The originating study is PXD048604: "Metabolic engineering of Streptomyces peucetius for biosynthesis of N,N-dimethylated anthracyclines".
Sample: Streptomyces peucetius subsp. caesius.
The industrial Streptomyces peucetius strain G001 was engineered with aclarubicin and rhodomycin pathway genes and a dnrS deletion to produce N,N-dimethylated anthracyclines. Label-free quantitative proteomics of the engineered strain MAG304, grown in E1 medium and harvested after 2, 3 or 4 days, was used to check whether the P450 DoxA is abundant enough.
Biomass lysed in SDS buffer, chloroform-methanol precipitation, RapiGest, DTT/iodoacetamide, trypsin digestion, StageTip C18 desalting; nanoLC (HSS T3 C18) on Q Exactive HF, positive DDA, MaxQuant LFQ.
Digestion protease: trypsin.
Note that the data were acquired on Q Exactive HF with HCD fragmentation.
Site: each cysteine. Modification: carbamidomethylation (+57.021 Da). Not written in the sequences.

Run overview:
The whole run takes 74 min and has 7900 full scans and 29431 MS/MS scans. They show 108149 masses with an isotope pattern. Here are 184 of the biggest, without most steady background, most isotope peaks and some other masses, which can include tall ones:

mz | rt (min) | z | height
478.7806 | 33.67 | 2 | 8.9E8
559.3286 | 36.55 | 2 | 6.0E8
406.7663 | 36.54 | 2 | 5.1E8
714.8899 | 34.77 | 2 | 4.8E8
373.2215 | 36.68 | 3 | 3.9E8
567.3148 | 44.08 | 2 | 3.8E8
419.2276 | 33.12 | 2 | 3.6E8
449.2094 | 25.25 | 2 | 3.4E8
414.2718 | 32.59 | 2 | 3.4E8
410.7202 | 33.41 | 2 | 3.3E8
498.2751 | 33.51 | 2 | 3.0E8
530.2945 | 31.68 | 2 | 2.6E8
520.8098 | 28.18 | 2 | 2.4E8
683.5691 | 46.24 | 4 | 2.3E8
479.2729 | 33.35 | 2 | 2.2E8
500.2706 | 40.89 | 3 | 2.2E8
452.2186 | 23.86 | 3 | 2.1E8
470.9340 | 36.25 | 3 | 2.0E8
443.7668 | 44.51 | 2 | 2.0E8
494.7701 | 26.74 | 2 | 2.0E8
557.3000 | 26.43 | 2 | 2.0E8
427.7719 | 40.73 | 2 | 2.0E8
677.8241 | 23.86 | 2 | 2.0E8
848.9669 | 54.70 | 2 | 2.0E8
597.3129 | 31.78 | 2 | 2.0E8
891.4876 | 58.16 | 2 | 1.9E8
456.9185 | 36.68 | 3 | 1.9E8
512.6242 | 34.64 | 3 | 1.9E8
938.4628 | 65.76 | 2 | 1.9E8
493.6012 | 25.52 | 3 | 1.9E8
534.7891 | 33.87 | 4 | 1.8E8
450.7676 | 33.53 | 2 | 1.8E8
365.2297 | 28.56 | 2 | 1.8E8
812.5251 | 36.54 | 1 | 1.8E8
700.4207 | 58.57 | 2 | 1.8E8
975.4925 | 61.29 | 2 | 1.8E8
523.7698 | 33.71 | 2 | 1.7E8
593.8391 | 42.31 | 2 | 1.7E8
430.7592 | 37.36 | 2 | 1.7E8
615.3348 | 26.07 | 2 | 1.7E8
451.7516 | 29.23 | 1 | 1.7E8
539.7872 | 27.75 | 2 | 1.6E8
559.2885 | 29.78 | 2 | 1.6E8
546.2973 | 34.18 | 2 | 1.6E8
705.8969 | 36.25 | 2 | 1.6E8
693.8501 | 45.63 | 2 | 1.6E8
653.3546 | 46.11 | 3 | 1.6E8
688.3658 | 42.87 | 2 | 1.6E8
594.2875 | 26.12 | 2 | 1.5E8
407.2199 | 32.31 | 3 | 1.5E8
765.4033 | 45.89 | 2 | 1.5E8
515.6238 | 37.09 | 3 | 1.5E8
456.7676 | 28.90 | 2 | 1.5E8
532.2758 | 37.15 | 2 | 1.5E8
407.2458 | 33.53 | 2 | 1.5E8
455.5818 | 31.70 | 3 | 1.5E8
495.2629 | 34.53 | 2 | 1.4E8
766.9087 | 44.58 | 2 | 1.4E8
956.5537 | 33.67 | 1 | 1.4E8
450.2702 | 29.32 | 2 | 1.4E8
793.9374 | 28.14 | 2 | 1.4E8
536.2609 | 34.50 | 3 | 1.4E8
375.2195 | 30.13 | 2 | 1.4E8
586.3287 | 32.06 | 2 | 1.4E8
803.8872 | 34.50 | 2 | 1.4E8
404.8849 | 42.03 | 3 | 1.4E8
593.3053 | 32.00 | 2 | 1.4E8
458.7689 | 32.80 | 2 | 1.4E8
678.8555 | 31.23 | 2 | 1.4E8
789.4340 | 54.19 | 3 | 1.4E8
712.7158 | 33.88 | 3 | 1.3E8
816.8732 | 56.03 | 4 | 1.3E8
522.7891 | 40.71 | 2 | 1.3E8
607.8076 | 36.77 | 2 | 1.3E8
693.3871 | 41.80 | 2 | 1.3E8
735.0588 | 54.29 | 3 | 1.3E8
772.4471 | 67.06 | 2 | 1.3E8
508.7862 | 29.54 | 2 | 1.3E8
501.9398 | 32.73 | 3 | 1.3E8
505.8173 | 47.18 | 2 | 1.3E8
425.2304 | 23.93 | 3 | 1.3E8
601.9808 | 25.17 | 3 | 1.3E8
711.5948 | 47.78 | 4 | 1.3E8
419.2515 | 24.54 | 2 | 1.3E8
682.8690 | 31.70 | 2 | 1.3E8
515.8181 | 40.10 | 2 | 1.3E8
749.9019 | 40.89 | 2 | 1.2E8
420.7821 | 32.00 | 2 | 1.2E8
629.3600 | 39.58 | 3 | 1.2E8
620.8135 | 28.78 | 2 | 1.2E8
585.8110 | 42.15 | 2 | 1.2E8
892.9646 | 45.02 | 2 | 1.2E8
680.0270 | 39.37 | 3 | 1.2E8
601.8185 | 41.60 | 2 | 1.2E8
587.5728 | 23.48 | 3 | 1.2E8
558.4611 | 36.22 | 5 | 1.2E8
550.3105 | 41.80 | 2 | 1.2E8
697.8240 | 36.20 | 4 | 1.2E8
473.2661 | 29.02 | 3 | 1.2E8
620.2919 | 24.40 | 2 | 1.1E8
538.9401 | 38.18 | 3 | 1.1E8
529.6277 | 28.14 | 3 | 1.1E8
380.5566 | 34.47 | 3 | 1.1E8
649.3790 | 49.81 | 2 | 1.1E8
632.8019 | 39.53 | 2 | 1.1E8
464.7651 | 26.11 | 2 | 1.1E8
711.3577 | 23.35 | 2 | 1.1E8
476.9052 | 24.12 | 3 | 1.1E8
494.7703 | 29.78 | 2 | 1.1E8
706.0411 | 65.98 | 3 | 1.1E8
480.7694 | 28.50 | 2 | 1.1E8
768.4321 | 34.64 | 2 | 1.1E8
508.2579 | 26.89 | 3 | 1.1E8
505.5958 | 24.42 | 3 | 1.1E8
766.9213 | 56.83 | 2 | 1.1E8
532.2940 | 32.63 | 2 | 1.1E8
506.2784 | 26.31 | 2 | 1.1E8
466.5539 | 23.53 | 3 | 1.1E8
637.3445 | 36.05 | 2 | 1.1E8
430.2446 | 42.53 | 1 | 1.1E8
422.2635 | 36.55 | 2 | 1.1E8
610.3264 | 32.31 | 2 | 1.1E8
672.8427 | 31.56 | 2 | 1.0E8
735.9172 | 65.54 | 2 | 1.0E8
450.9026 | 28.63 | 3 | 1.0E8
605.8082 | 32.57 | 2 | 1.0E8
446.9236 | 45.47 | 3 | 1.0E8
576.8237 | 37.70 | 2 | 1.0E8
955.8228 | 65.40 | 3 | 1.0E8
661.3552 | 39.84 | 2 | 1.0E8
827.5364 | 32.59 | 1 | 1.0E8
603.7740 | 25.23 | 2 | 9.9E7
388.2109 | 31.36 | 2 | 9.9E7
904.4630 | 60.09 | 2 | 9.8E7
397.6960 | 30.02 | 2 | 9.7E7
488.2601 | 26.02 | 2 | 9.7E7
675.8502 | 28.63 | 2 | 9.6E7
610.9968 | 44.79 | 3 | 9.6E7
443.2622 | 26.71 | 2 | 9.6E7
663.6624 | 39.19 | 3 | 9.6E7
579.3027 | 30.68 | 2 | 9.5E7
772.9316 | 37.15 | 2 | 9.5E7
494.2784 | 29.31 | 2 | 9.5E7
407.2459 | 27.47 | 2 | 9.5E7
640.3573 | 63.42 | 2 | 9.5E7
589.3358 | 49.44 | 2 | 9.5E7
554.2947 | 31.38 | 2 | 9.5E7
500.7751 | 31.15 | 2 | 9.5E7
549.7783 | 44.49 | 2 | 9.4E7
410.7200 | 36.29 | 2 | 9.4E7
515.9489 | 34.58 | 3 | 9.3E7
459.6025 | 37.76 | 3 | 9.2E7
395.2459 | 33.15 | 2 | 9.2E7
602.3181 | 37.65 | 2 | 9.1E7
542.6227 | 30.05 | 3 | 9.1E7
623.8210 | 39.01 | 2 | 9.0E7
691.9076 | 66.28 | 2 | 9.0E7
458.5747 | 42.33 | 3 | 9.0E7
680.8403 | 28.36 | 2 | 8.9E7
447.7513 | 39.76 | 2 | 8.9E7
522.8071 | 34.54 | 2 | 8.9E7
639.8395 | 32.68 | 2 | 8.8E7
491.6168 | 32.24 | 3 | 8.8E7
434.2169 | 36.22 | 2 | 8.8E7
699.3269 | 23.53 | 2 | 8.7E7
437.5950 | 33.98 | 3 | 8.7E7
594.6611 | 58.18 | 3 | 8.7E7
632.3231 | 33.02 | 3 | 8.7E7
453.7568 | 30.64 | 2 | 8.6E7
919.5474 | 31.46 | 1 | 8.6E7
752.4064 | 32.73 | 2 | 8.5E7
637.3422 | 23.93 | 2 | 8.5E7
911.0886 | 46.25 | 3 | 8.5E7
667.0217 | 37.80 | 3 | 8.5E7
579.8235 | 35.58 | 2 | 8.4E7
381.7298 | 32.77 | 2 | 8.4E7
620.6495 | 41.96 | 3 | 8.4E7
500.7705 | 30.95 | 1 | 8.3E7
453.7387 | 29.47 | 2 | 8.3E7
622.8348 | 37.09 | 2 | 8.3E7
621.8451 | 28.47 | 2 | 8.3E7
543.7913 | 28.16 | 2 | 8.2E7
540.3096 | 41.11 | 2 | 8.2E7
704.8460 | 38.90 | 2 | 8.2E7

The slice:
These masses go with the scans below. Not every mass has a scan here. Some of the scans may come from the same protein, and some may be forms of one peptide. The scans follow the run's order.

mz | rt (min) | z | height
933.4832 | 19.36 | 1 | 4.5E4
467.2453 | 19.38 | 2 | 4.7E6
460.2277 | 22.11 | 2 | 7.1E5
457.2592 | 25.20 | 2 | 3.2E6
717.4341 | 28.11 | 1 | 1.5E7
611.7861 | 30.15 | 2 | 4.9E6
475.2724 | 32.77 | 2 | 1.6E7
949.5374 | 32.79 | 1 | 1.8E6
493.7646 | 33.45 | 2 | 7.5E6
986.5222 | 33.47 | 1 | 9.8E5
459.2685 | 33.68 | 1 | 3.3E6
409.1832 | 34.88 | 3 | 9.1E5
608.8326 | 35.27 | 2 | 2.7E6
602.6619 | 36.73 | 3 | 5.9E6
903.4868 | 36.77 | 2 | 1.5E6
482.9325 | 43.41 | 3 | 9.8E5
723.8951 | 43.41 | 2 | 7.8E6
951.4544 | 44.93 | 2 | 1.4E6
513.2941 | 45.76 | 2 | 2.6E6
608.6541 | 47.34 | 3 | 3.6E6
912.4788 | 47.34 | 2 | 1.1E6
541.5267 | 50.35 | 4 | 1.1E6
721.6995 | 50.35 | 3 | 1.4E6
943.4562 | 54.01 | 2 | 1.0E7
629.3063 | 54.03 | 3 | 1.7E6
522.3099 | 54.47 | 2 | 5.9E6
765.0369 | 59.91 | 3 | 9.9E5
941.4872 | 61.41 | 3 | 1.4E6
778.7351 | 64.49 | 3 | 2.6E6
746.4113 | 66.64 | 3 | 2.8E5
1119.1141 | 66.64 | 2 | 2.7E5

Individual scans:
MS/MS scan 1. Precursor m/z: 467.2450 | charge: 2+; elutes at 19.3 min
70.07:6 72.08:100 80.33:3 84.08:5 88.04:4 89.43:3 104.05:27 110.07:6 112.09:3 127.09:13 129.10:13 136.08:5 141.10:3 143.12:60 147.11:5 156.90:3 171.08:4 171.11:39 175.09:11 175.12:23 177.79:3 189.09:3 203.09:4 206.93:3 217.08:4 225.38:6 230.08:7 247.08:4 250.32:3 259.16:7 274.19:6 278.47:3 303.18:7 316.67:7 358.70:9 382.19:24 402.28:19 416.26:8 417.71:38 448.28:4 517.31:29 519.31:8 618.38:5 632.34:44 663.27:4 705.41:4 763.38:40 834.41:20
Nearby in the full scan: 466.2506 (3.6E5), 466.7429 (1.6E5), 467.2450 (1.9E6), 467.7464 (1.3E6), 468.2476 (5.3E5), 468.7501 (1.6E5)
Fragment matches: {"72.08": "immonium V", "84.08": "immonium K-NH3", "88.04": "immonium D", "104.05": "immonium M", "112.09": "immonium R-NH3", "143.12": "a2", "171.11": "b2", "175.09": "internal AM-CO", "175.12": "y1", "203.09": "internal AM", "247.08": "internal MD", "259.16": "y4^2", "274.19": "y2", "316.67": "y5^2", "382.19": "y6^2", "402.28": "y3", "417.71": "y7^2", "517.31": "y4", "632.34": "y5", "763.38": "y6", "834.41": "y7"}
Shortlist:
#1 VAMDDKVR	99%

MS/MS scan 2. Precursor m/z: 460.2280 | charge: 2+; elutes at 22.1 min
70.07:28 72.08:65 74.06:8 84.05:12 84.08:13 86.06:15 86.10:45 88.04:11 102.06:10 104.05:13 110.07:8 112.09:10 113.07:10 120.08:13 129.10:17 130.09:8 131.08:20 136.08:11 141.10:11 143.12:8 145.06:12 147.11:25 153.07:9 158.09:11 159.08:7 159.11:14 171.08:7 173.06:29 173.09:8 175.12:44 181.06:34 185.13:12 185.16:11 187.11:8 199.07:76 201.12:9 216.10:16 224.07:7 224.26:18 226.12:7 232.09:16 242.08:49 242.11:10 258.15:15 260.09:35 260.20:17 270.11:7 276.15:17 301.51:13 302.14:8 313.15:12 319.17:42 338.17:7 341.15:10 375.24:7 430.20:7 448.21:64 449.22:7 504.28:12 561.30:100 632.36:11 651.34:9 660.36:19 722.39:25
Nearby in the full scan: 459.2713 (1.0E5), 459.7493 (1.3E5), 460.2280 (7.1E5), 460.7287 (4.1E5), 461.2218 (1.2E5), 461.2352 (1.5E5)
Fragment matches: {"72.08": "immonium V", "84.05": "immonium E-H2O", "86.10": "immonium L/I", "88.04": "a1", "102.06": "immonium E", "112.09": "immonium R-NH3", "145.06": "a2", "158.09": "y1-NH3", "159.11": "internal SV-CO", "173.06": "b2", "175.12": "y1", "187.11": "internal SV", "216.10": "y4-NH3^2", "232.09": "a3", "242.08": "b3-H2O", "260.09": "b3", "302.14": "y3-NH3", "319.17": "y3", "341.15": "b4-H2O", "430.20": "y4-H2O", "448.21": "y4", "561.30": "y5", "660.36": "y6"}
Shortlist:
#1 DGSVLEGSR	95%

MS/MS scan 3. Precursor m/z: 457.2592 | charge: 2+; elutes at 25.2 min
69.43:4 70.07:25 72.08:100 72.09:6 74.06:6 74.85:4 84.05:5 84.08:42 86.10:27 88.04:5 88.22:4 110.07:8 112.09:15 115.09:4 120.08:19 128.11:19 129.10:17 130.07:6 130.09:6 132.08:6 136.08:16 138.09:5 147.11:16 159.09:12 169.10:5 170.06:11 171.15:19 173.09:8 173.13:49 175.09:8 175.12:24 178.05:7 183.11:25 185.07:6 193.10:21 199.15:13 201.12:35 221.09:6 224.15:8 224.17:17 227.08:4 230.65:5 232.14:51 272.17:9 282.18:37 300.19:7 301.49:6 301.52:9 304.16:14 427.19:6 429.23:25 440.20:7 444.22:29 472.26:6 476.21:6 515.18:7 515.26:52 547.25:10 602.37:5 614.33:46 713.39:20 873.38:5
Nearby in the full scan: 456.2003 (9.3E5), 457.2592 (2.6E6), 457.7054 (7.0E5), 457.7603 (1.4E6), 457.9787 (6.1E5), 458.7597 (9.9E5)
Fragment matches: {"70.07": "immonium P", "72.08": "immonium V", "74.06": "immonium T", "88.04": "immonium D", "112.09": "immonium R-NH3", "169.10": "internal AP", "171.15": "internal VV-CO", "173.13": "a2", "175.12": "y1", "183.11": "b2-H2O", "199.15": "internal VV", "201.12": "b2", "232.14": "y2", "282.18": "b3-H2O", "300.19": "b3", "427.19": "y4-NH3", "444.22": "y4", "515.26": "y5", "614.33": "y6", "713.39": "y7"}
Shortlist:
#1 VTVVAPDGR	99%

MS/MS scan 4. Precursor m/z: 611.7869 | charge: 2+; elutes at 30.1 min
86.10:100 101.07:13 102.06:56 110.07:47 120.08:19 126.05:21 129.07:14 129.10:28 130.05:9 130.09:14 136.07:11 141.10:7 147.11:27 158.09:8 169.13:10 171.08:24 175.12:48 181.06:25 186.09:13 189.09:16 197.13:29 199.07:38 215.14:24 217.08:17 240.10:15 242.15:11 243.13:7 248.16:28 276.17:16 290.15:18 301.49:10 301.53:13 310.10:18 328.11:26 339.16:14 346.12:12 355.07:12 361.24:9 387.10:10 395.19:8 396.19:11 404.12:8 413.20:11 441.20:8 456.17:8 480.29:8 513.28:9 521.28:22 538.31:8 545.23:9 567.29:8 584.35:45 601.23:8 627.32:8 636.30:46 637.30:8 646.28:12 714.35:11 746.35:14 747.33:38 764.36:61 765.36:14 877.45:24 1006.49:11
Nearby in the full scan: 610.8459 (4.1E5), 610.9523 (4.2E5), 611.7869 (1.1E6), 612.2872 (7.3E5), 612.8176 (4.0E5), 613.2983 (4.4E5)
Fragment matches: {"86.10": "immonium L/I", "101.07": "immonium Q", "102.06": "a1", "129.10": "y1-H2O", "130.09": "y1-NH3", "147.11": "y1", "189.09": "a2", "197.13": "internal LT-H2O", "199.07": "b2-H2O", "215.14": "internal LT", "217.08": "b2", "242.15": "internal IQ", "243.13": "internal EI", "248.16": "y2", "328.11": "b3-H2O", "346.12": "b3", "361.24": "y3", "404.12": "internal QDC", "441.20": "b4-H2O", "521.28": "y4", "636.30": "y5", "746.35": "y6-H2O", "747.33": "y6-NH3", "764.36": "y6", "877.45": "y7", "1006.49": "y8"}
Shortlist:
#1 ESEIQDCLTK	99%

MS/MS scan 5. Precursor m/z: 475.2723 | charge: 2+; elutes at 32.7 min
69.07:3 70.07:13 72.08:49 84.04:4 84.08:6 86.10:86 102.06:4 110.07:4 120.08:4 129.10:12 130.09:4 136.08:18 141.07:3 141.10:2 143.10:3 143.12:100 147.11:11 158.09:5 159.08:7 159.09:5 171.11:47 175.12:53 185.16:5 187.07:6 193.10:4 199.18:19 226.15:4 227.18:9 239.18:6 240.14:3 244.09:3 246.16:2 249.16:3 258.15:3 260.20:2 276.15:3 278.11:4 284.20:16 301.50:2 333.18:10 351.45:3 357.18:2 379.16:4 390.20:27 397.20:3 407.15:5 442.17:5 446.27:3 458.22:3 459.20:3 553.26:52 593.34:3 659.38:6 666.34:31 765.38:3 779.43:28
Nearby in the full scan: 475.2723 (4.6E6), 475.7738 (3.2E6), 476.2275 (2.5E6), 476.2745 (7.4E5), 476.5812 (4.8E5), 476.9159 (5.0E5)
Fragment matches: {"72.08": "immonium V", "84.04": "immonium E-H2O", "84.08": "immonium K-NH3", "86.10": "immonium L/I", "102.06": "immonium E", "129.10": "y1-H2O", "130.09": "y1-NH3", "136.08": "immonium Y", "143.12": "a2", "147.11": "y1", "159.08": "internal GE-CO", "171.11": "b2", "187.07": "internal GE", "199.18": "internal IL-CO", "227.18": "internal IL", "244.09": "internal GGE", "258.15": "y2-H2O", "276.15": "y2", "278.11": "internal YGG", "284.20": "b3", "333.18": "y3", "390.20": "y4", "407.15": "internal YGGE", "553.26": "y5", "666.34": "y6", "779.43": "y7"}
Shortlist:
#1 AVILYGGEK	99%

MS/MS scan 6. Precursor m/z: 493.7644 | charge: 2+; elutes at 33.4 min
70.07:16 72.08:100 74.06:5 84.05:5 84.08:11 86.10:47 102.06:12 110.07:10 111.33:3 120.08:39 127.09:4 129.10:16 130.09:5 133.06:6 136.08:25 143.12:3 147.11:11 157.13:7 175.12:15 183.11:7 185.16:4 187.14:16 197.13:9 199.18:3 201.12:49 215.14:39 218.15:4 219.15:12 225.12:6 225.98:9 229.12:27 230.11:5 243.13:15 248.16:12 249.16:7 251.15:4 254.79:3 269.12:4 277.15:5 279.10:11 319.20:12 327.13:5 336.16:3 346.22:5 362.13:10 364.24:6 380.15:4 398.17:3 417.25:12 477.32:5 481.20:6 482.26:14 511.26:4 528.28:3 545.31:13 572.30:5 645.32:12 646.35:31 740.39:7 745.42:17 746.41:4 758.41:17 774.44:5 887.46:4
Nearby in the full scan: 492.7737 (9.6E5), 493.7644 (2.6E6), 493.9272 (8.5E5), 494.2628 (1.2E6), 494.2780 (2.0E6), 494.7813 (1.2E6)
Fragment matches: {"72.08": "immonium V", "74.06": "immonium T", "84.05": "immonium E-H2O", "84.08": "immonium K-NH3", "86.10": "immonium L/I", "102.06": "immonium E", "129.10": "y1-H2O", "130.09": "y1-NH3", "136.08": "immonium Y", "147.11": "y1", "201.12": "a2", "215.14": "internal EL-CO", "225.12": "internal EL-H2O", "229.12": "b2", "243.13": "internal EL", "248.16": "y2", "249.16": "internal LY-CO", "277.15": "internal LY", "319.20": "y3", "327.13": "internal YY", "336.16": "internal YAT", "398.17": "internal YYA", "482.26": "y4", "511.26": "internal LYYA", "645.32": "y5", "740.39": "y6-H2O", "758.41": "y6", "887.46": "y7"}
Shortlist:
#1 VELYYATK	99%

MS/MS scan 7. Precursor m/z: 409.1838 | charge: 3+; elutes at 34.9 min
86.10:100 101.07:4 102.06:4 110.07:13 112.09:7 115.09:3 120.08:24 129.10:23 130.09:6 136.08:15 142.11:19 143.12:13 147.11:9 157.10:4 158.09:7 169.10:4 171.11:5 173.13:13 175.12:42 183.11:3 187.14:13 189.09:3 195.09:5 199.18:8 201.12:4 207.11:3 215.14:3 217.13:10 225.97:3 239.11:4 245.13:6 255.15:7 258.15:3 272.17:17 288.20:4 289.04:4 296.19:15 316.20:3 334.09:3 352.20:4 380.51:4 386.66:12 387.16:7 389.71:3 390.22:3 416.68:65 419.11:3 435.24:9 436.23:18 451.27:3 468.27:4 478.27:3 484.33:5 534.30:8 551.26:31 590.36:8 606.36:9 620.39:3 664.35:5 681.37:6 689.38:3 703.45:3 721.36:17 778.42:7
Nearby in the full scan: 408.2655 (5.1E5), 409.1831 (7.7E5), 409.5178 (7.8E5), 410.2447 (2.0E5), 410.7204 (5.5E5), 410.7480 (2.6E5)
Fragment matches: none
Shortlist: not identified

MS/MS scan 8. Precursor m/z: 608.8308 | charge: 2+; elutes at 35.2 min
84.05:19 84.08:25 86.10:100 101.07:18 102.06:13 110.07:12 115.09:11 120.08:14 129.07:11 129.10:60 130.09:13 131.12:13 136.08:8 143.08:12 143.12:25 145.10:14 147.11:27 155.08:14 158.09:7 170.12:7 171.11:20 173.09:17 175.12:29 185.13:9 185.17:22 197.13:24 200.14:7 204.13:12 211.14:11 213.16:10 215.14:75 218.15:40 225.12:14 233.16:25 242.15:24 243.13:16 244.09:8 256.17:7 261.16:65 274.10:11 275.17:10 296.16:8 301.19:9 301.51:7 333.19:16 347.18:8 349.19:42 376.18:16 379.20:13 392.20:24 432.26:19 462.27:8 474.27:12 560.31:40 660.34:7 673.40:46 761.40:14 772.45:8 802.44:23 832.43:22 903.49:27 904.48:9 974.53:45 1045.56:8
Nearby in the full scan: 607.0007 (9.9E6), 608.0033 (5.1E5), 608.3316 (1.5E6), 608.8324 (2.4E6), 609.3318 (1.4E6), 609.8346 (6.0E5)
Fragment matches: {"84.05": "immonium E-H2O", "86.10": "immonium L/I", "101.07": "immonium Q", "102.06": "a1", "158.09": "y1-NH3", "175.12": "y1", "215.14": "a2", "225.12": "b2-H2O", "243.13": "b2", "296.16": "b3-H2O", "333.19": "y3", "432.26": "y4", "560.31": "y5", "673.40": "y6", "802.44": "y7", "903.49": "y8", "974.53": "y9"}
Shortlist:
#1 EIATELQVSAR	99%

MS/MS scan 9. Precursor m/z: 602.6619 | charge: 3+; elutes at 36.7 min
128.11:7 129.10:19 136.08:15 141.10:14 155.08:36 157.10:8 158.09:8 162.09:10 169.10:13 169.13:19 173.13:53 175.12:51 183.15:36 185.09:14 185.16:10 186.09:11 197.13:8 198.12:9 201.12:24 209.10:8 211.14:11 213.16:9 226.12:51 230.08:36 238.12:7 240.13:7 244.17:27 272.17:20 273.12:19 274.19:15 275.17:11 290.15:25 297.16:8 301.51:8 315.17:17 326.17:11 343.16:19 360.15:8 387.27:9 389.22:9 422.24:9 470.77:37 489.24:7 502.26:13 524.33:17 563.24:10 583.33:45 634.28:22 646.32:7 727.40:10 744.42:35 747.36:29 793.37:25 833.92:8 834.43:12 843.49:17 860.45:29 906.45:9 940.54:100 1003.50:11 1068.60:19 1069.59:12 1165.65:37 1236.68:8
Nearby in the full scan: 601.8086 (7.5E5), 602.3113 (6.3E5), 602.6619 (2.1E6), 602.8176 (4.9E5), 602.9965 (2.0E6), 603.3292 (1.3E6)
Fragment matches: {"129.10": "internal VG-CO", "136.08": "immonium Y", "141.10": "internal PA-CO", "155.08": "internal PG", "157.10": "internal VG", "158.09": "y1-NH3", "169.10": "internal PA", "169.13": "internal PV-CO", "173.13": "a2", "175.12": "y1", "185.09": "internal SP", "185.16": "internal LV-CO", "186.09": "internal GQ", "197.13": "internal PV", "201.12": "b2", "213.16": "internal LV", "226.12": "internal APG", "240.13": "b3-H2O", "273.12": "internal SGQ", "274.19": "y2", "297.16": "internal APGA", "360.15": "internal SGQS", "387.27": "y3", "422.24": "internal PGAPV", "470.77": "y8^2", "524.33": "y4", "583.33": "y11^2", "744.42": "y6", "843.49": "y7", "940.54": "y8", "1068.60": "y10", "1165.65": "y11", "1236.68": "y12"}
Shortlist:
#1 LSGQSPAPGAPVGYHLVR	99%

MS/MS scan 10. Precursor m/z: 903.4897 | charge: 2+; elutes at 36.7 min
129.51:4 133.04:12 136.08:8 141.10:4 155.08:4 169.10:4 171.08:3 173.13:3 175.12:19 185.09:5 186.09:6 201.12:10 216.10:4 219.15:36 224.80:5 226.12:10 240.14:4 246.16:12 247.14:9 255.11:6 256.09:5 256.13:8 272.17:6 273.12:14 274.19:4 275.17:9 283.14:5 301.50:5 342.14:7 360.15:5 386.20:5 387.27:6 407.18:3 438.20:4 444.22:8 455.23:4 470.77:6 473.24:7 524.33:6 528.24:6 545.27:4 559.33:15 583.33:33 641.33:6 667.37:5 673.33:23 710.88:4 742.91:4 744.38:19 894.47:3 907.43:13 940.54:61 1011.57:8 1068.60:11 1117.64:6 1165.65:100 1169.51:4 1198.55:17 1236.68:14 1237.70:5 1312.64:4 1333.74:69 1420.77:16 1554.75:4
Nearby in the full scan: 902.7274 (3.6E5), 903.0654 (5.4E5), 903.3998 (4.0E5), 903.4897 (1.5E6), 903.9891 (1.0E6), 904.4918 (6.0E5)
Same neutral mass as scan 9, at another charge and at about the same time. Shared peaks include scan 9's y2, y3, y4, y8, y10, y11, y11^2 and y12.
Fragment matches: {"136.08": "immonium Y", "141.10": "internal PA-CO", "155.08": "internal PG", "169.10": "internal PA", "173.13": "a2", "175.12": "y1", "185.09": "internal SP", "186.09": "internal GQ", "201.12": "b2", "216.10": "internal QS", "226.12": "internal APG", "240.14": "b3-H2O", "255.11": "internal SGQ-H2O", "256.13": "internal SPA", "273.12": "internal SGQ", "274.19": "y2", "360.15": "internal SGQS", "386.20": "b4", "387.27": "y3", "455.23": "b5-H2O", "473.24": "b5", "524.33": "y4", "583.33": "y11^2", "641.33": "b7", "667.37": "y13^2", "940.54": "y8", "1011.57": "y9", "1068.60": "y10", "1165.65": "y11", "1236.68": "y12", "1333.74": "y13", "1420.77": "y14"}
Shortlist:
#1 LSGQSPAPGAPVGYHLVR	99%

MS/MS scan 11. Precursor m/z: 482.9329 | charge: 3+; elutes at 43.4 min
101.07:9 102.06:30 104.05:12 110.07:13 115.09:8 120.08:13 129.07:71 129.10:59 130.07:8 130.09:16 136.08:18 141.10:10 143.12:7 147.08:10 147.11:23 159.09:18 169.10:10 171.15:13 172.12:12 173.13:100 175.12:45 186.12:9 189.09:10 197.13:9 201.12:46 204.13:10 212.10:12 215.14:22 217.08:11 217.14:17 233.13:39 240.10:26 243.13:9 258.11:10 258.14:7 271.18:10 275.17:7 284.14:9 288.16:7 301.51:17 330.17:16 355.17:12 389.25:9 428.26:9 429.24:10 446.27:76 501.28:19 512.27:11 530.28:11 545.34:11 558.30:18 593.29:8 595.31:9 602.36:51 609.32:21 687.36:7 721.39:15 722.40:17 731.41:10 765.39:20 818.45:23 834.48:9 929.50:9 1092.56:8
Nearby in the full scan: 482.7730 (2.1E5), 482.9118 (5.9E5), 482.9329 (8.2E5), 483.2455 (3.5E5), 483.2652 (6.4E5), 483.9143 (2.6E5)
Fragment matches: {"102.06": "immonium E", "173.13": "a2", "175.12": "y1", "186.12": "y3-H2O^2", "201.12": "b2", "258.14": "internal VGT", "271.18": "y2-NH3", "288.16": "b3", "330.17": "internal SLE", "389.25": "y3", "428.26": "y4-H2O", "429.24": "y4-NH3", "446.27": "y4", "512.27": "b5-H2O", "530.28": "b5", "545.34": "y5", "602.36": "y6", "731.41": "y7", "818.45": "y8"}
Shortlist:
#1 TVSLEVSEGVGTIR	99%

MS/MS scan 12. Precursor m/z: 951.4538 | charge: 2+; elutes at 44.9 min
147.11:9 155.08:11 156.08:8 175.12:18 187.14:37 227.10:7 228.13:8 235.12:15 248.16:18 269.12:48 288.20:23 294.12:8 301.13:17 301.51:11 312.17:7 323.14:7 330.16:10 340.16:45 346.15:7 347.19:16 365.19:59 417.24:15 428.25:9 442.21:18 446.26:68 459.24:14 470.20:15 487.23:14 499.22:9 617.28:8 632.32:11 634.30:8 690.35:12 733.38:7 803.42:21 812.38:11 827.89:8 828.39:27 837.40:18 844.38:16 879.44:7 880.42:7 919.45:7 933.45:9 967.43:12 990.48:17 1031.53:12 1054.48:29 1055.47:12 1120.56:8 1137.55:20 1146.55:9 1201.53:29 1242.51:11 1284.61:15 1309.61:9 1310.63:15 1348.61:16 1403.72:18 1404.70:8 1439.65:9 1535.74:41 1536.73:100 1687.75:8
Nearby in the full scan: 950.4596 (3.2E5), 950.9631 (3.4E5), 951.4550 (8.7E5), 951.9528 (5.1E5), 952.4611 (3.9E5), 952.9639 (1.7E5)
Fragment matches: {"147.11": "y1", "187.14": "a2", "248.16": "y2", "269.12": "internal PGN", "340.16": "internal PGNA", "428.25": "y4-H2O", "446.26": "y4", "487.23": "internal PGNAF", "632.32": "y6", "634.30": "internal PGNAFF", "733.38": "y7", "812.38": "y16-CH4SO^2", "844.38": "y16^2", "880.42": "y8", "919.45": "precursor-CH4SO^2", "967.43": "y9", "1054.48": "y10", "1201.53": "y11", "1284.61": "y12-CH4SO", "1348.61": "y12", "1687.75": "y16"}
Shortlist:
#1 TIPGNAFFSSM[+15.9949]TGEPTTK	99%

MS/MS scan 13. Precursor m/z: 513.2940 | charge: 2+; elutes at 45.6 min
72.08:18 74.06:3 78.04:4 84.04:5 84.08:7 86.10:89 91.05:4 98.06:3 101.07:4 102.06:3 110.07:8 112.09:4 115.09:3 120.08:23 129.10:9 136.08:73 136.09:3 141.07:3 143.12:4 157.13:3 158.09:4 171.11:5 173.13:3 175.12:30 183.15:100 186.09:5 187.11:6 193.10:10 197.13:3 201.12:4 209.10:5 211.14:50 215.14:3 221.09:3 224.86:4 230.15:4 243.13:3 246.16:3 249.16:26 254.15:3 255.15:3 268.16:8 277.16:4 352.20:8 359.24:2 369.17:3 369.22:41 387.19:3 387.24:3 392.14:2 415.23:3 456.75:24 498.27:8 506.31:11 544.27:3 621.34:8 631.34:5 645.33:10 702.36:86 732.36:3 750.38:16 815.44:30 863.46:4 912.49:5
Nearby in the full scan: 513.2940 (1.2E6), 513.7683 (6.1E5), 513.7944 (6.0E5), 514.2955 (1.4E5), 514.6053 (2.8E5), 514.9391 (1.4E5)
Fragment matches: {"84.04": "immonium E-H2O", "86.10": "immonium L/I", "102.06": "immonium E", "112.09": "immonium R-NH3", "120.08": "immonium F", "143.12": "internal IG-CO", "158.09": "y1-NH3", "171.11": "internal IG", "175.12": "y1", "183.15": "a2", "211.14": "b2", "255.15": "y2-NH3", "268.16": "internal PIG", "352.20": "y3-NH3", "369.22": "y3", "415.23": "internal PIGF", "456.75": "y8^2", "498.27": "y4", "544.27": "internal PIGFE", "645.33": "y5", "702.36": "y6", "815.44": "y7", "912.49": "y8"}
Shortlist:
#1 LPIGFEPPR	99%

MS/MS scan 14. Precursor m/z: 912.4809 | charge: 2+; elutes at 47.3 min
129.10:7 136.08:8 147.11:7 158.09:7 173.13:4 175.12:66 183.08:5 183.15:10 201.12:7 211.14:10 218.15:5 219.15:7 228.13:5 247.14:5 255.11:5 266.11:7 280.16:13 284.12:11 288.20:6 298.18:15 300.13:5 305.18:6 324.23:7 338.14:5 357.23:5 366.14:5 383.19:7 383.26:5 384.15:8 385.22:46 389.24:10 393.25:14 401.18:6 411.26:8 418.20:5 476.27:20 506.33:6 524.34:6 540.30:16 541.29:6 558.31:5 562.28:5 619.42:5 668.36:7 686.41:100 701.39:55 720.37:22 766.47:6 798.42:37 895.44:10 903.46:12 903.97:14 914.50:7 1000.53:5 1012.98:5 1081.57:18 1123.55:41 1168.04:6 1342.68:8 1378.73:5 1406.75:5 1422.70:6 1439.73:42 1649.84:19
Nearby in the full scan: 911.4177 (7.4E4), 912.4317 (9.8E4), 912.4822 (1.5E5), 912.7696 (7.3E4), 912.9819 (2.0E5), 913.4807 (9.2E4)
Fragment matches: {"158.09": "y1-NH3", "175.12": "y1", "201.12": "a2", "228.13": "internal VQ", "357.23": "a3", "385.22": "b3", "401.18": "y3-NH3", "418.20": "y3", "562.28": "b10^2", "701.39": "y6", "720.37": "y13^2", "798.42": "y14^2", "895.44": "b8", "903.46": "precursor-H2O^2", "903.97": "precursor-NH3^2", "1123.55": "b10", "1342.68": "y12", "1406.75": "b13", "1422.70": "y13-NH3", "1439.73": "y13", "1649.84": "b15"}
Shortlist:
#1 LDRPPMNALDIAVQDR	99%

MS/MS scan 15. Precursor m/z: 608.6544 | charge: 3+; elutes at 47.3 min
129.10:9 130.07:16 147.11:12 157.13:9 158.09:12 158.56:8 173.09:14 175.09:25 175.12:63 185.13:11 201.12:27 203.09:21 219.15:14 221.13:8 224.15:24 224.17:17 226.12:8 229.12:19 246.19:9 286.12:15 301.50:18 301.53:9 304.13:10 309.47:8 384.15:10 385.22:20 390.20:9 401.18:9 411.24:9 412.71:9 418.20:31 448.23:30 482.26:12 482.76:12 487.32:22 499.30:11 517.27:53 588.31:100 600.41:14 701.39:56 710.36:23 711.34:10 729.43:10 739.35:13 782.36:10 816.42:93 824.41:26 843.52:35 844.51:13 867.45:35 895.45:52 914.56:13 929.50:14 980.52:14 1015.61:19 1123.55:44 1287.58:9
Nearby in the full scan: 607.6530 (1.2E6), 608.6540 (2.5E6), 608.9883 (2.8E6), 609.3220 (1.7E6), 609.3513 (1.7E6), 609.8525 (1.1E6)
Same neutral mass as scan 14, in a different charge state and at about the same time. Recurring here: scan 14's b3, b8, b10, y1, y3 and y6.
Fragment matches: {"157.13": "internal AL-CO", "158.09": "y1-NH3", "175.12": "y1", "185.13": "internal AL", "201.12": "a2", "229.12": "b2", "385.22": "b3", "401.18": "y3-NH3", "412.71": "b7^2", "418.20": "y3", "448.23": "b8^2", "517.27": "y4", "588.31": "y5", "701.39": "y6", "710.36": "b6", "816.42": "y7", "824.41": "b7", "867.45": "a8", "895.45": "b8", "929.50": "y8", "1123.55": "b10"}
Shortlist:
#1 LDRPPMNALDIAVQDR	99%

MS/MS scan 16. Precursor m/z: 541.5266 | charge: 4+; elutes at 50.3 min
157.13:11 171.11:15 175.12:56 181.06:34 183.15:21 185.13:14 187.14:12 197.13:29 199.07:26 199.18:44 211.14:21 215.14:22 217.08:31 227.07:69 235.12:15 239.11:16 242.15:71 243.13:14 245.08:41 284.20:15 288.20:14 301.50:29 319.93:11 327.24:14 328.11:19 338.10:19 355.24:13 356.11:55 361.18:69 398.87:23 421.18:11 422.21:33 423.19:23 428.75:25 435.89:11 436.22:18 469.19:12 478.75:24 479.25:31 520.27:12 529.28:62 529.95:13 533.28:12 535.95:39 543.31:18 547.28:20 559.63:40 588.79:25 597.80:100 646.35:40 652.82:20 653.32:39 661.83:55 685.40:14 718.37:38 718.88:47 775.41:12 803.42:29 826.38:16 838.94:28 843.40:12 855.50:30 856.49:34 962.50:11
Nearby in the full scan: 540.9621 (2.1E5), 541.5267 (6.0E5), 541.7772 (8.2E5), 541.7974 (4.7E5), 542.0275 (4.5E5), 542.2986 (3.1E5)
Fragment matches: {"157.13": "internal LA-CO", "171.11": "internal GL", "175.12": "y1", "183.15": "internal IP-CO", "185.13": "internal LA", "187.14": "internal TI-CO", "197.13": "internal TI-H2O", "211.14": "internal IP", "215.14": "internal TI", "217.08": "a2", "227.07": "b2-H2O", "239.11": "internal HT", "242.15": "internal LQ", "243.13": "internal EL", "245.08": "b2", "284.20": "internal GLL", "355.24": "internal LLQ", "356.11": "b3-H2O", "361.18": "y3", "398.87": "y10^3", "422.21": "y7^2", "469.19": "b4-H2O", "478.75": "y8^2", "479.25": "y12^3", "520.27": "y9-H2O^2", "529.28": "y9^2", "535.95": "y14^3", "559.63": "y15^3", "588.79": "y10-H2O^2", "597.80": "y10^2", "652.82": "y11-H2O^2", "653.32": "y11-NH3^2", "661.83": "y11^2", "718.37": "y12^2", "718.88": "y12^2 M+1", "803.42": "y14^2", "826.38": "y7-NH3", "838.94": "y15^2", "843.40": "y7"}
Shortlist:
#1 EDELAGLLQHTIPNRDGER	99%

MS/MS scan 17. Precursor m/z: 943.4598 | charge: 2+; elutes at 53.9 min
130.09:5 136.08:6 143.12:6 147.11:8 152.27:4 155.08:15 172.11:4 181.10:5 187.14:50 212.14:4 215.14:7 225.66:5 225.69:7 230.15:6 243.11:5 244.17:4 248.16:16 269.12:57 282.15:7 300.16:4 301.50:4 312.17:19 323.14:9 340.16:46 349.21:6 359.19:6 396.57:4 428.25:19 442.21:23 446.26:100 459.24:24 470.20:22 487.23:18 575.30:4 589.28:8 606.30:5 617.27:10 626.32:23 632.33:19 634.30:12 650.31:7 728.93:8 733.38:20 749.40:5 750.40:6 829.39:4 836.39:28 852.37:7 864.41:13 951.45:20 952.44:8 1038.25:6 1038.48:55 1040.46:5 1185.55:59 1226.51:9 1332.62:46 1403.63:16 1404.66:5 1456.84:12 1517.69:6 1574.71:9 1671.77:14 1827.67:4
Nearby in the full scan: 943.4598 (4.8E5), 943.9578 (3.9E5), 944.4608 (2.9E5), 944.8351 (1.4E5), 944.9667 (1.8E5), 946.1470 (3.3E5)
Against scan 12, this peptide measures about 15.99 Da lighter. The peaks in common include scan 12's y1, y2, y4, y6 and y7. Shifted by that mass: scan 12's y9 to 951.45, y10 to 1038.48, y11 to 1185.55, y12 to 1332.62, y16 to 1671.77.
Fragment matches: {"130.09": "y1-NH3", "147.11": "y1", "155.08": "internal PG", "187.14": "a2", "215.14": "b2", "230.15": "y2-H2O", "243.11": "internal GNA", "248.16": "y2", "269.12": "internal PGN", "282.15": "internal PTT-H2O", "300.16": "internal PTT", "340.16": "internal PGNA", "349.21": "y3", "428.25": "y4-H2O", "446.26": "y4", "487.23": "internal PGNAF", "575.30": "y5", "632.33": "y6", "634.30": "internal PGNAFF", "733.38": "y7", "836.39": "y16^2", "864.41": "y8", "951.45": "y9", "1038.48": "y10", "1185.55": "y11", "1332.62": "y12", "1517.69": "y14", "1574.71": "y15", "1671.77": "y16"}
Shortlist:
#1 TIPGNAFFSSMTGEPTTK	99%

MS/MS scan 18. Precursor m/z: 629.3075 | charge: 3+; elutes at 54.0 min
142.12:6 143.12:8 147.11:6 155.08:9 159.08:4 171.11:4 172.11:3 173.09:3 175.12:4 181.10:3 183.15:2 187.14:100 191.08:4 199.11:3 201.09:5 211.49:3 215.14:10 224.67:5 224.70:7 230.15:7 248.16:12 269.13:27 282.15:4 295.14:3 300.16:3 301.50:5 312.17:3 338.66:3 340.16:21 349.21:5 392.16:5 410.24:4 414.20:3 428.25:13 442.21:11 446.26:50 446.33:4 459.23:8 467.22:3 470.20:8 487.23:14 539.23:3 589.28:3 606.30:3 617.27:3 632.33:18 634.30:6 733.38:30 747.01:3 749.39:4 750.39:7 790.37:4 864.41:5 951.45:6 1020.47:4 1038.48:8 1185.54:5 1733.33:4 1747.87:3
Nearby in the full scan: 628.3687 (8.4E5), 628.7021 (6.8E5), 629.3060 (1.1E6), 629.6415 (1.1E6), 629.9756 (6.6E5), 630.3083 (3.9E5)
Same neutral mass as scan 17, in a different charge state and at about the same time. Shared peaks include scan 17's y3, y4, y6, y7, y8, y9, y10 and y11.
Fragment matches: {"147.11": "y1", "155.08": "internal PG", "159.08": "internal TG", "171.11": "internal PT-CO", "181.10": "internal PT-H2O", "187.14": "a2", "199.11": "internal PT", "215.14": "b2", "230.15": "y2-H2O", "248.16": "y2", "269.13": "internal PGN", "282.15": "internal PTT-H2O", "300.16": "internal PTT", "340.16": "internal PGNA", "349.21": "y3", "428.25": "y4-H2O", "446.26": "y4", "467.22": "y9-H2O^2", "487.23": "internal PGNAF", "632.33": "y6", "733.38": "y7", "864.41": "y8", "951.45": "y9", "1020.47": "y10-H2O", "1038.48": "y10", "1185.54": "y11"}
Shortlist:
#1 TIPGNAFFSSMTGEPTTK	99%

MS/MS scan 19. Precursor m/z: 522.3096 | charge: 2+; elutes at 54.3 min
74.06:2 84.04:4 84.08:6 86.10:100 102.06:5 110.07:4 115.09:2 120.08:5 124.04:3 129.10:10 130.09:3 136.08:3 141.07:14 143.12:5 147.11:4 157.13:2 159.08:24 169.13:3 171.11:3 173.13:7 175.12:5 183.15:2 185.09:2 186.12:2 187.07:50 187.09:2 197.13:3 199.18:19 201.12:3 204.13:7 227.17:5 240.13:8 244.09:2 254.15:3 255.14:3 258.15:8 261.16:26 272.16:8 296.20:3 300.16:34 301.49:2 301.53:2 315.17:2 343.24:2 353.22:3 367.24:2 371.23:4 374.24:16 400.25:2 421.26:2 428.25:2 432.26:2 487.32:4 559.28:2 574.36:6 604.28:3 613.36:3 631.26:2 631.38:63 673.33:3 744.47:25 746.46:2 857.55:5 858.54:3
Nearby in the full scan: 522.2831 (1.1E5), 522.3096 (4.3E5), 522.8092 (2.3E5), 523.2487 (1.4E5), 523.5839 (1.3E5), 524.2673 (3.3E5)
Fragment matches: {"84.04": "immonium E-H2O", "84.08": "immonium K-NH3", "86.10": "immonium L/I", "102.06": "immonium E", "129.10": "y1-H2O", "130.09": "y1-NH3", "143.12": "internal LG-CO", "147.11": "y1", "159.08": "a2", "171.11": "internal LG", "173.13": "internal SL-CO", "186.12": "y2-H2O", "187.07": "b2", "199.18": "internal LL-CO", "201.12": "internal SL", "204.13": "y2", "227.17": "internal LL", "240.13": "internal LGS-H2O", "258.15": "internal LGS", "261.16": "y3", "272.16": "a3", "300.16": "b3", "371.23": "internal LLGS", "374.24": "y4", "487.32": "y5", "574.36": "y6", "613.36": "y7-H2O", "631.38": "y7", "744.47": "y8", "857.55": "y9"}
Shortlist:
#1 GELLGSLLGGK	99%

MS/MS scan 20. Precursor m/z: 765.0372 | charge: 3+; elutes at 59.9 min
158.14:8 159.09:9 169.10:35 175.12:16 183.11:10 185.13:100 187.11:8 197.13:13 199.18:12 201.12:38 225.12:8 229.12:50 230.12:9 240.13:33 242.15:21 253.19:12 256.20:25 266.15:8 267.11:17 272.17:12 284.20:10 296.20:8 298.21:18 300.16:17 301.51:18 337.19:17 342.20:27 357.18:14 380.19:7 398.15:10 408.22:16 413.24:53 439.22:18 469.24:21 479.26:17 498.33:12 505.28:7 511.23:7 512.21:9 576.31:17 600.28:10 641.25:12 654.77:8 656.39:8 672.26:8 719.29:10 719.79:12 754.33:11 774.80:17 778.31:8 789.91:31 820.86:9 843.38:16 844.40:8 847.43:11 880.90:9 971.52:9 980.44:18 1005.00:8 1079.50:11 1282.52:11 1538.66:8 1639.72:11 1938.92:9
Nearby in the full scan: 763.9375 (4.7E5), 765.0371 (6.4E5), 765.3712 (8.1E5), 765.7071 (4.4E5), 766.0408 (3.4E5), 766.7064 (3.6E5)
Fragment matches: {"159.09": "immonium W", "185.13": "b2", "298.21": "b3", "342.20": "internal LLD", "357.18": "internal DIQ", "380.19": "internal HEL", "398.15": "internal MHE", "413.24": "b4", "469.24": "y4", "511.23": "internal MHEL", "512.21": "internal HGWM", "600.28": "y5", "843.38": "y7", "847.43": "b16^2", "980.44": "y8", "1079.50": "y9", "1538.66": "y14", "1639.72": "y15"}
Shortlist:
#1 ALLDIQTGTGEDVHGWMHELA	99%

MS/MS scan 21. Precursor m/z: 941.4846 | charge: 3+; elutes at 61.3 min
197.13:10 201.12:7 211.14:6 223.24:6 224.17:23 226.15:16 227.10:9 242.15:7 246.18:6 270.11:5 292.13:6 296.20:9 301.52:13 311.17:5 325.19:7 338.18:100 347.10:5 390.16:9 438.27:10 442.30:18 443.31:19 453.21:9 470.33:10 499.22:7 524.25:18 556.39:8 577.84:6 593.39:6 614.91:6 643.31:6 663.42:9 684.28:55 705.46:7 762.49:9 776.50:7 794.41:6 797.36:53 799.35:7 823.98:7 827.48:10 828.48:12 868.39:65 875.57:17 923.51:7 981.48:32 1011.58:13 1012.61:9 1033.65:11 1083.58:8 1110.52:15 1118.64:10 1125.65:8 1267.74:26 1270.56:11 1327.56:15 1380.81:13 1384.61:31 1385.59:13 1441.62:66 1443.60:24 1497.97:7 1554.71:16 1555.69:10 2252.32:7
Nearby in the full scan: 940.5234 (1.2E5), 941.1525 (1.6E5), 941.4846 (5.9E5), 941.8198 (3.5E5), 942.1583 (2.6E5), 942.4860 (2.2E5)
Fragment matches: {"197.13": "internal PV", "201.12": "internal VT", "211.14": "b2", "226.15": "internal PK", "242.15": "internal VAA", "292.13": "internal GYA", "296.20": "internal PVV", "338.18": "y2", "347.10": "internal GCE", "438.27": "internal PVVAA", "453.21": "y3", "524.25": "y4", "684.28": "y5", "705.46": "b7", "776.50": "b8", "797.36": "y6", "868.39": "y7", "875.57": "b9", "981.48": "y8", "1033.65": "b11", "1110.52": "y9", "1267.74": "b13", "1270.56": "y10", "1327.56": "y11", "1380.81": "b14", "1384.61": "y12", "1441.62": "y13", "1554.71": "y14"}
Shortlist:
#1 IPKPVVAAVTGYALGGGCELALCADYR as its M+1 isotope	99%

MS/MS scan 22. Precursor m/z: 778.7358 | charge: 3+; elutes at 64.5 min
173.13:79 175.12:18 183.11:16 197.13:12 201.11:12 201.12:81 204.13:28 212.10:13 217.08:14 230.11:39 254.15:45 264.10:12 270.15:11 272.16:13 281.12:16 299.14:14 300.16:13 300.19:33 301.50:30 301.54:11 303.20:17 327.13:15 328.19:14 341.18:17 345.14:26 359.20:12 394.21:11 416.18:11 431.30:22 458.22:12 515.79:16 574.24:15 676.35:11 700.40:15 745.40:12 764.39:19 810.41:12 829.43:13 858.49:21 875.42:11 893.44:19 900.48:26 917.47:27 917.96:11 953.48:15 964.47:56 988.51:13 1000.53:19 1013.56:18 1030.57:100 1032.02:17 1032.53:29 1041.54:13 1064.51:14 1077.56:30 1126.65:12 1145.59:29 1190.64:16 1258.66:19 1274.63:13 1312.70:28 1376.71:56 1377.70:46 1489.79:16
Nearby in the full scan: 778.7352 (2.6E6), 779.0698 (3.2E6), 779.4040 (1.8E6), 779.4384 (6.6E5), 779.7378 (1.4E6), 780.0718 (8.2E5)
Fragment matches: {"204.13": "y2", "212.10": "internal SAA-H2O", "230.11": "internal SAA", "254.15": "b3-H2O", "272.16": "b3", "300.16": "internal IGE", "303.20": "y3", "327.13": "internal DTQ-H2O", "341.18": "b4-H2O", "345.14": "internal DTQ", "359.20": "b4", "416.18": "internal ADTQ", "431.30": "y4", "458.22": "internal DTQI", "700.40": "y7-CH4SO", "745.40": "y14^2", "764.39": "y7", "875.42": "y8-H2O", "893.44": "y8", "900.48": "y9-CH4SO", "917.47": "y17^2", "964.47": "y9", "988.51": "y19^2", "1013.56": "y10-CH4SO", "1032.02": "y20^2", "1032.53": "y20^2 M+1", "1077.56": "y10", "1126.65": "y11-CH4SO", "1190.64": "y11", "1376.71": "y13", "1489.79": "y14"}
Shortlist:
#1 ASISAADTQIGELIAEAM[+15.9949]DKVGK	99%

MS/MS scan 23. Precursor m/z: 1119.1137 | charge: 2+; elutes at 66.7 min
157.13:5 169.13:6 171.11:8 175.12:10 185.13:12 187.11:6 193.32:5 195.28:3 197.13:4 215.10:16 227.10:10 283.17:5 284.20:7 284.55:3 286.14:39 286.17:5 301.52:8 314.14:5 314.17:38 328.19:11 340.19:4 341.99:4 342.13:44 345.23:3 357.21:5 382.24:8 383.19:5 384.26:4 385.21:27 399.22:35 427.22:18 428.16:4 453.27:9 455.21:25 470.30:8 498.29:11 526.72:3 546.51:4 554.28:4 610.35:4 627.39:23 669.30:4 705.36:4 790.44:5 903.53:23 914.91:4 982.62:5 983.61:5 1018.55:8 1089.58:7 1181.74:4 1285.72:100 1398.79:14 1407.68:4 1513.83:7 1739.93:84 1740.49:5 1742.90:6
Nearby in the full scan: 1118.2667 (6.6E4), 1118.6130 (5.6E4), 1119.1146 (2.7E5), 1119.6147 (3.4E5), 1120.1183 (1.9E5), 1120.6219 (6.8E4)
Fragment matches: {"157.13": "internal AL-CO", "169.13": "internal PV-CO", "171.11": "internal VA", "175.12": "y1", "185.13": "internal AL", "187.11": "a2", "197.13": "internal PV", "215.10": "b2", "227.10": "internal PE", "284.20": "internal VAL", "286.14": "internal DVA", "286.17": "a3", "314.17": "b3", "340.19": "internal LPE", "342.13": "internal PED", "357.21": "a4", "383.19": "internal PVAD", "384.26": "y3-NH3", "385.21": "b4", "399.22": "internal DVAL", "453.27": "internal PEIL", "455.21": "internal LPED", "470.30": "a5", "498.29": "b5", "610.35": "y5-NH3", "627.39": "y5", "790.44": "y6", "903.53": "y7", "1018.55": "y8", "1089.58": "y9", "1285.72": "y11", "1398.79": "y12", "1513.83": "y13", "1739.93": "y15"}
Shortlist:
#1 VDVALPEDIPVADLYPEILR	99%

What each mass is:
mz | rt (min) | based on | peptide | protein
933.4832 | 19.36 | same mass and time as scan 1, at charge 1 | VAMDDKVR | DUF2771 domain-containing protein (A0ABY6I9G3)
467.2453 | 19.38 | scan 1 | VAMDDKVR | DUF2771 domain-containing protein (A0ABY6I9G3)
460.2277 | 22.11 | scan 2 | DGSVLEGSR | eccD
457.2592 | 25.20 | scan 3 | VTVVAPDGR | eccD
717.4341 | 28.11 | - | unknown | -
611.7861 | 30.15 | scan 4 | ESEIQDCLTK | DUF2771 domain-containing protein (A0ABY6I9G3)
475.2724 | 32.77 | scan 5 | AVILYGGEK | Enoyl-CoA hydratase-related protein (A0ABY6IED3)
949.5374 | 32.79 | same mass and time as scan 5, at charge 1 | AVILYGGEK | Enoyl-CoA hydratase-related protein (A0ABY6IED3)
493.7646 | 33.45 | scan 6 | VELYYATK | -
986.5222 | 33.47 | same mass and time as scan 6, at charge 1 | VELYYATK | -
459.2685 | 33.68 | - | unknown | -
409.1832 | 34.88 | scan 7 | unknown | -
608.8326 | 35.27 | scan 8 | EIATELQVSAR | -
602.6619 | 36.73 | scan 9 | LSGQSPAPGAPVGYHLVR | eccD
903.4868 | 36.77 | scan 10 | LSGQSPAPGAPVGYHLVR | eccD
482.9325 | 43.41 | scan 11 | TVSLEVSEGVGTIR | Enoyl-CoA hydratase-related protein (A0ABY6IED3)
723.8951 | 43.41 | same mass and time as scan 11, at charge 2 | TVSLEVSEGVGTIR | Enoyl-CoA hydratase-related protein (A0ABY6IED3)
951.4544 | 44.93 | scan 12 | TIPGNAFFSSM[+15.9949]TGEPTTK | DUF2771 domain-containing protein (A0ABY6I9G3)
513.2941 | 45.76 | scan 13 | LPIGFEPPR | eccD
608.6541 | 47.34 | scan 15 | LDRPPMNALDIAVQDR | Enoyl-CoA hydratase-related protein (A0ABY6IED3)
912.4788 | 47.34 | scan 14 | LDRPPMNALDIAVQDR | Enoyl-CoA hydratase-related protein (A0ABY6IED3)
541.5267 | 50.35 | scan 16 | EDELAGLLQHTIPNRDGER | -
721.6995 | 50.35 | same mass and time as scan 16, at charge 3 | EDELAGLLQHTIPNRDGER | -
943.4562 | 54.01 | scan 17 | TIPGNAFFSSMTGEPTTK | DUF2771 domain-containing protein (A0ABY6I9G3)
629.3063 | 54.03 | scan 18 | TIPGNAFFSSMTGEPTTK | DUF2771 domain-containing protein (A0ABY6I9G3)
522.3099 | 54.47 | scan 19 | GELLGSLLGGK | -
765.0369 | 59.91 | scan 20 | ALLDIQTGTGEDVHGWMHELA | -
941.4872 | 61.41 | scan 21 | IPKPVVAAVTGYALGGGCELALCADYR as its M+1 isotope | Enoyl-CoA hydratase-related protein (A0ABY6IED3)
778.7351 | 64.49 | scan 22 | ASISAADTQIGELIAEAM[+15.9949]DKVGK | -
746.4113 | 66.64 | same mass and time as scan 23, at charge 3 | VDVALPEDIPVADLYPEILR | eccD
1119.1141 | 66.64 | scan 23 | VDVALPEDIPVADLYPEILR | eccD

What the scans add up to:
- Scans 1, 4, 12, 17 and 18: 3 peptides of DUF2771 domain-containing protein (OGH68_16170, A0ABY6I9G3). These scans cover residues 62-71, 79-86 and 118-135 of its 159 residues.
- Scans 2, 3, 9, 10, 13 and 23: 5 peptides of Type VII secretion integral membrane protein EccD (eccD, A0ABY6IFT0). These scans cover residues 28-74, 76-84 and 303-311 of its 499 residues.
- Scans 5, 11, 14, 15 and 21: 4 peptides of Enoyl-CoA hydratase-related protein (OGH68_25760, A0ABY6IED3). These scans cover residues 2-31, 47-55 and 91-117 of its 255 residues.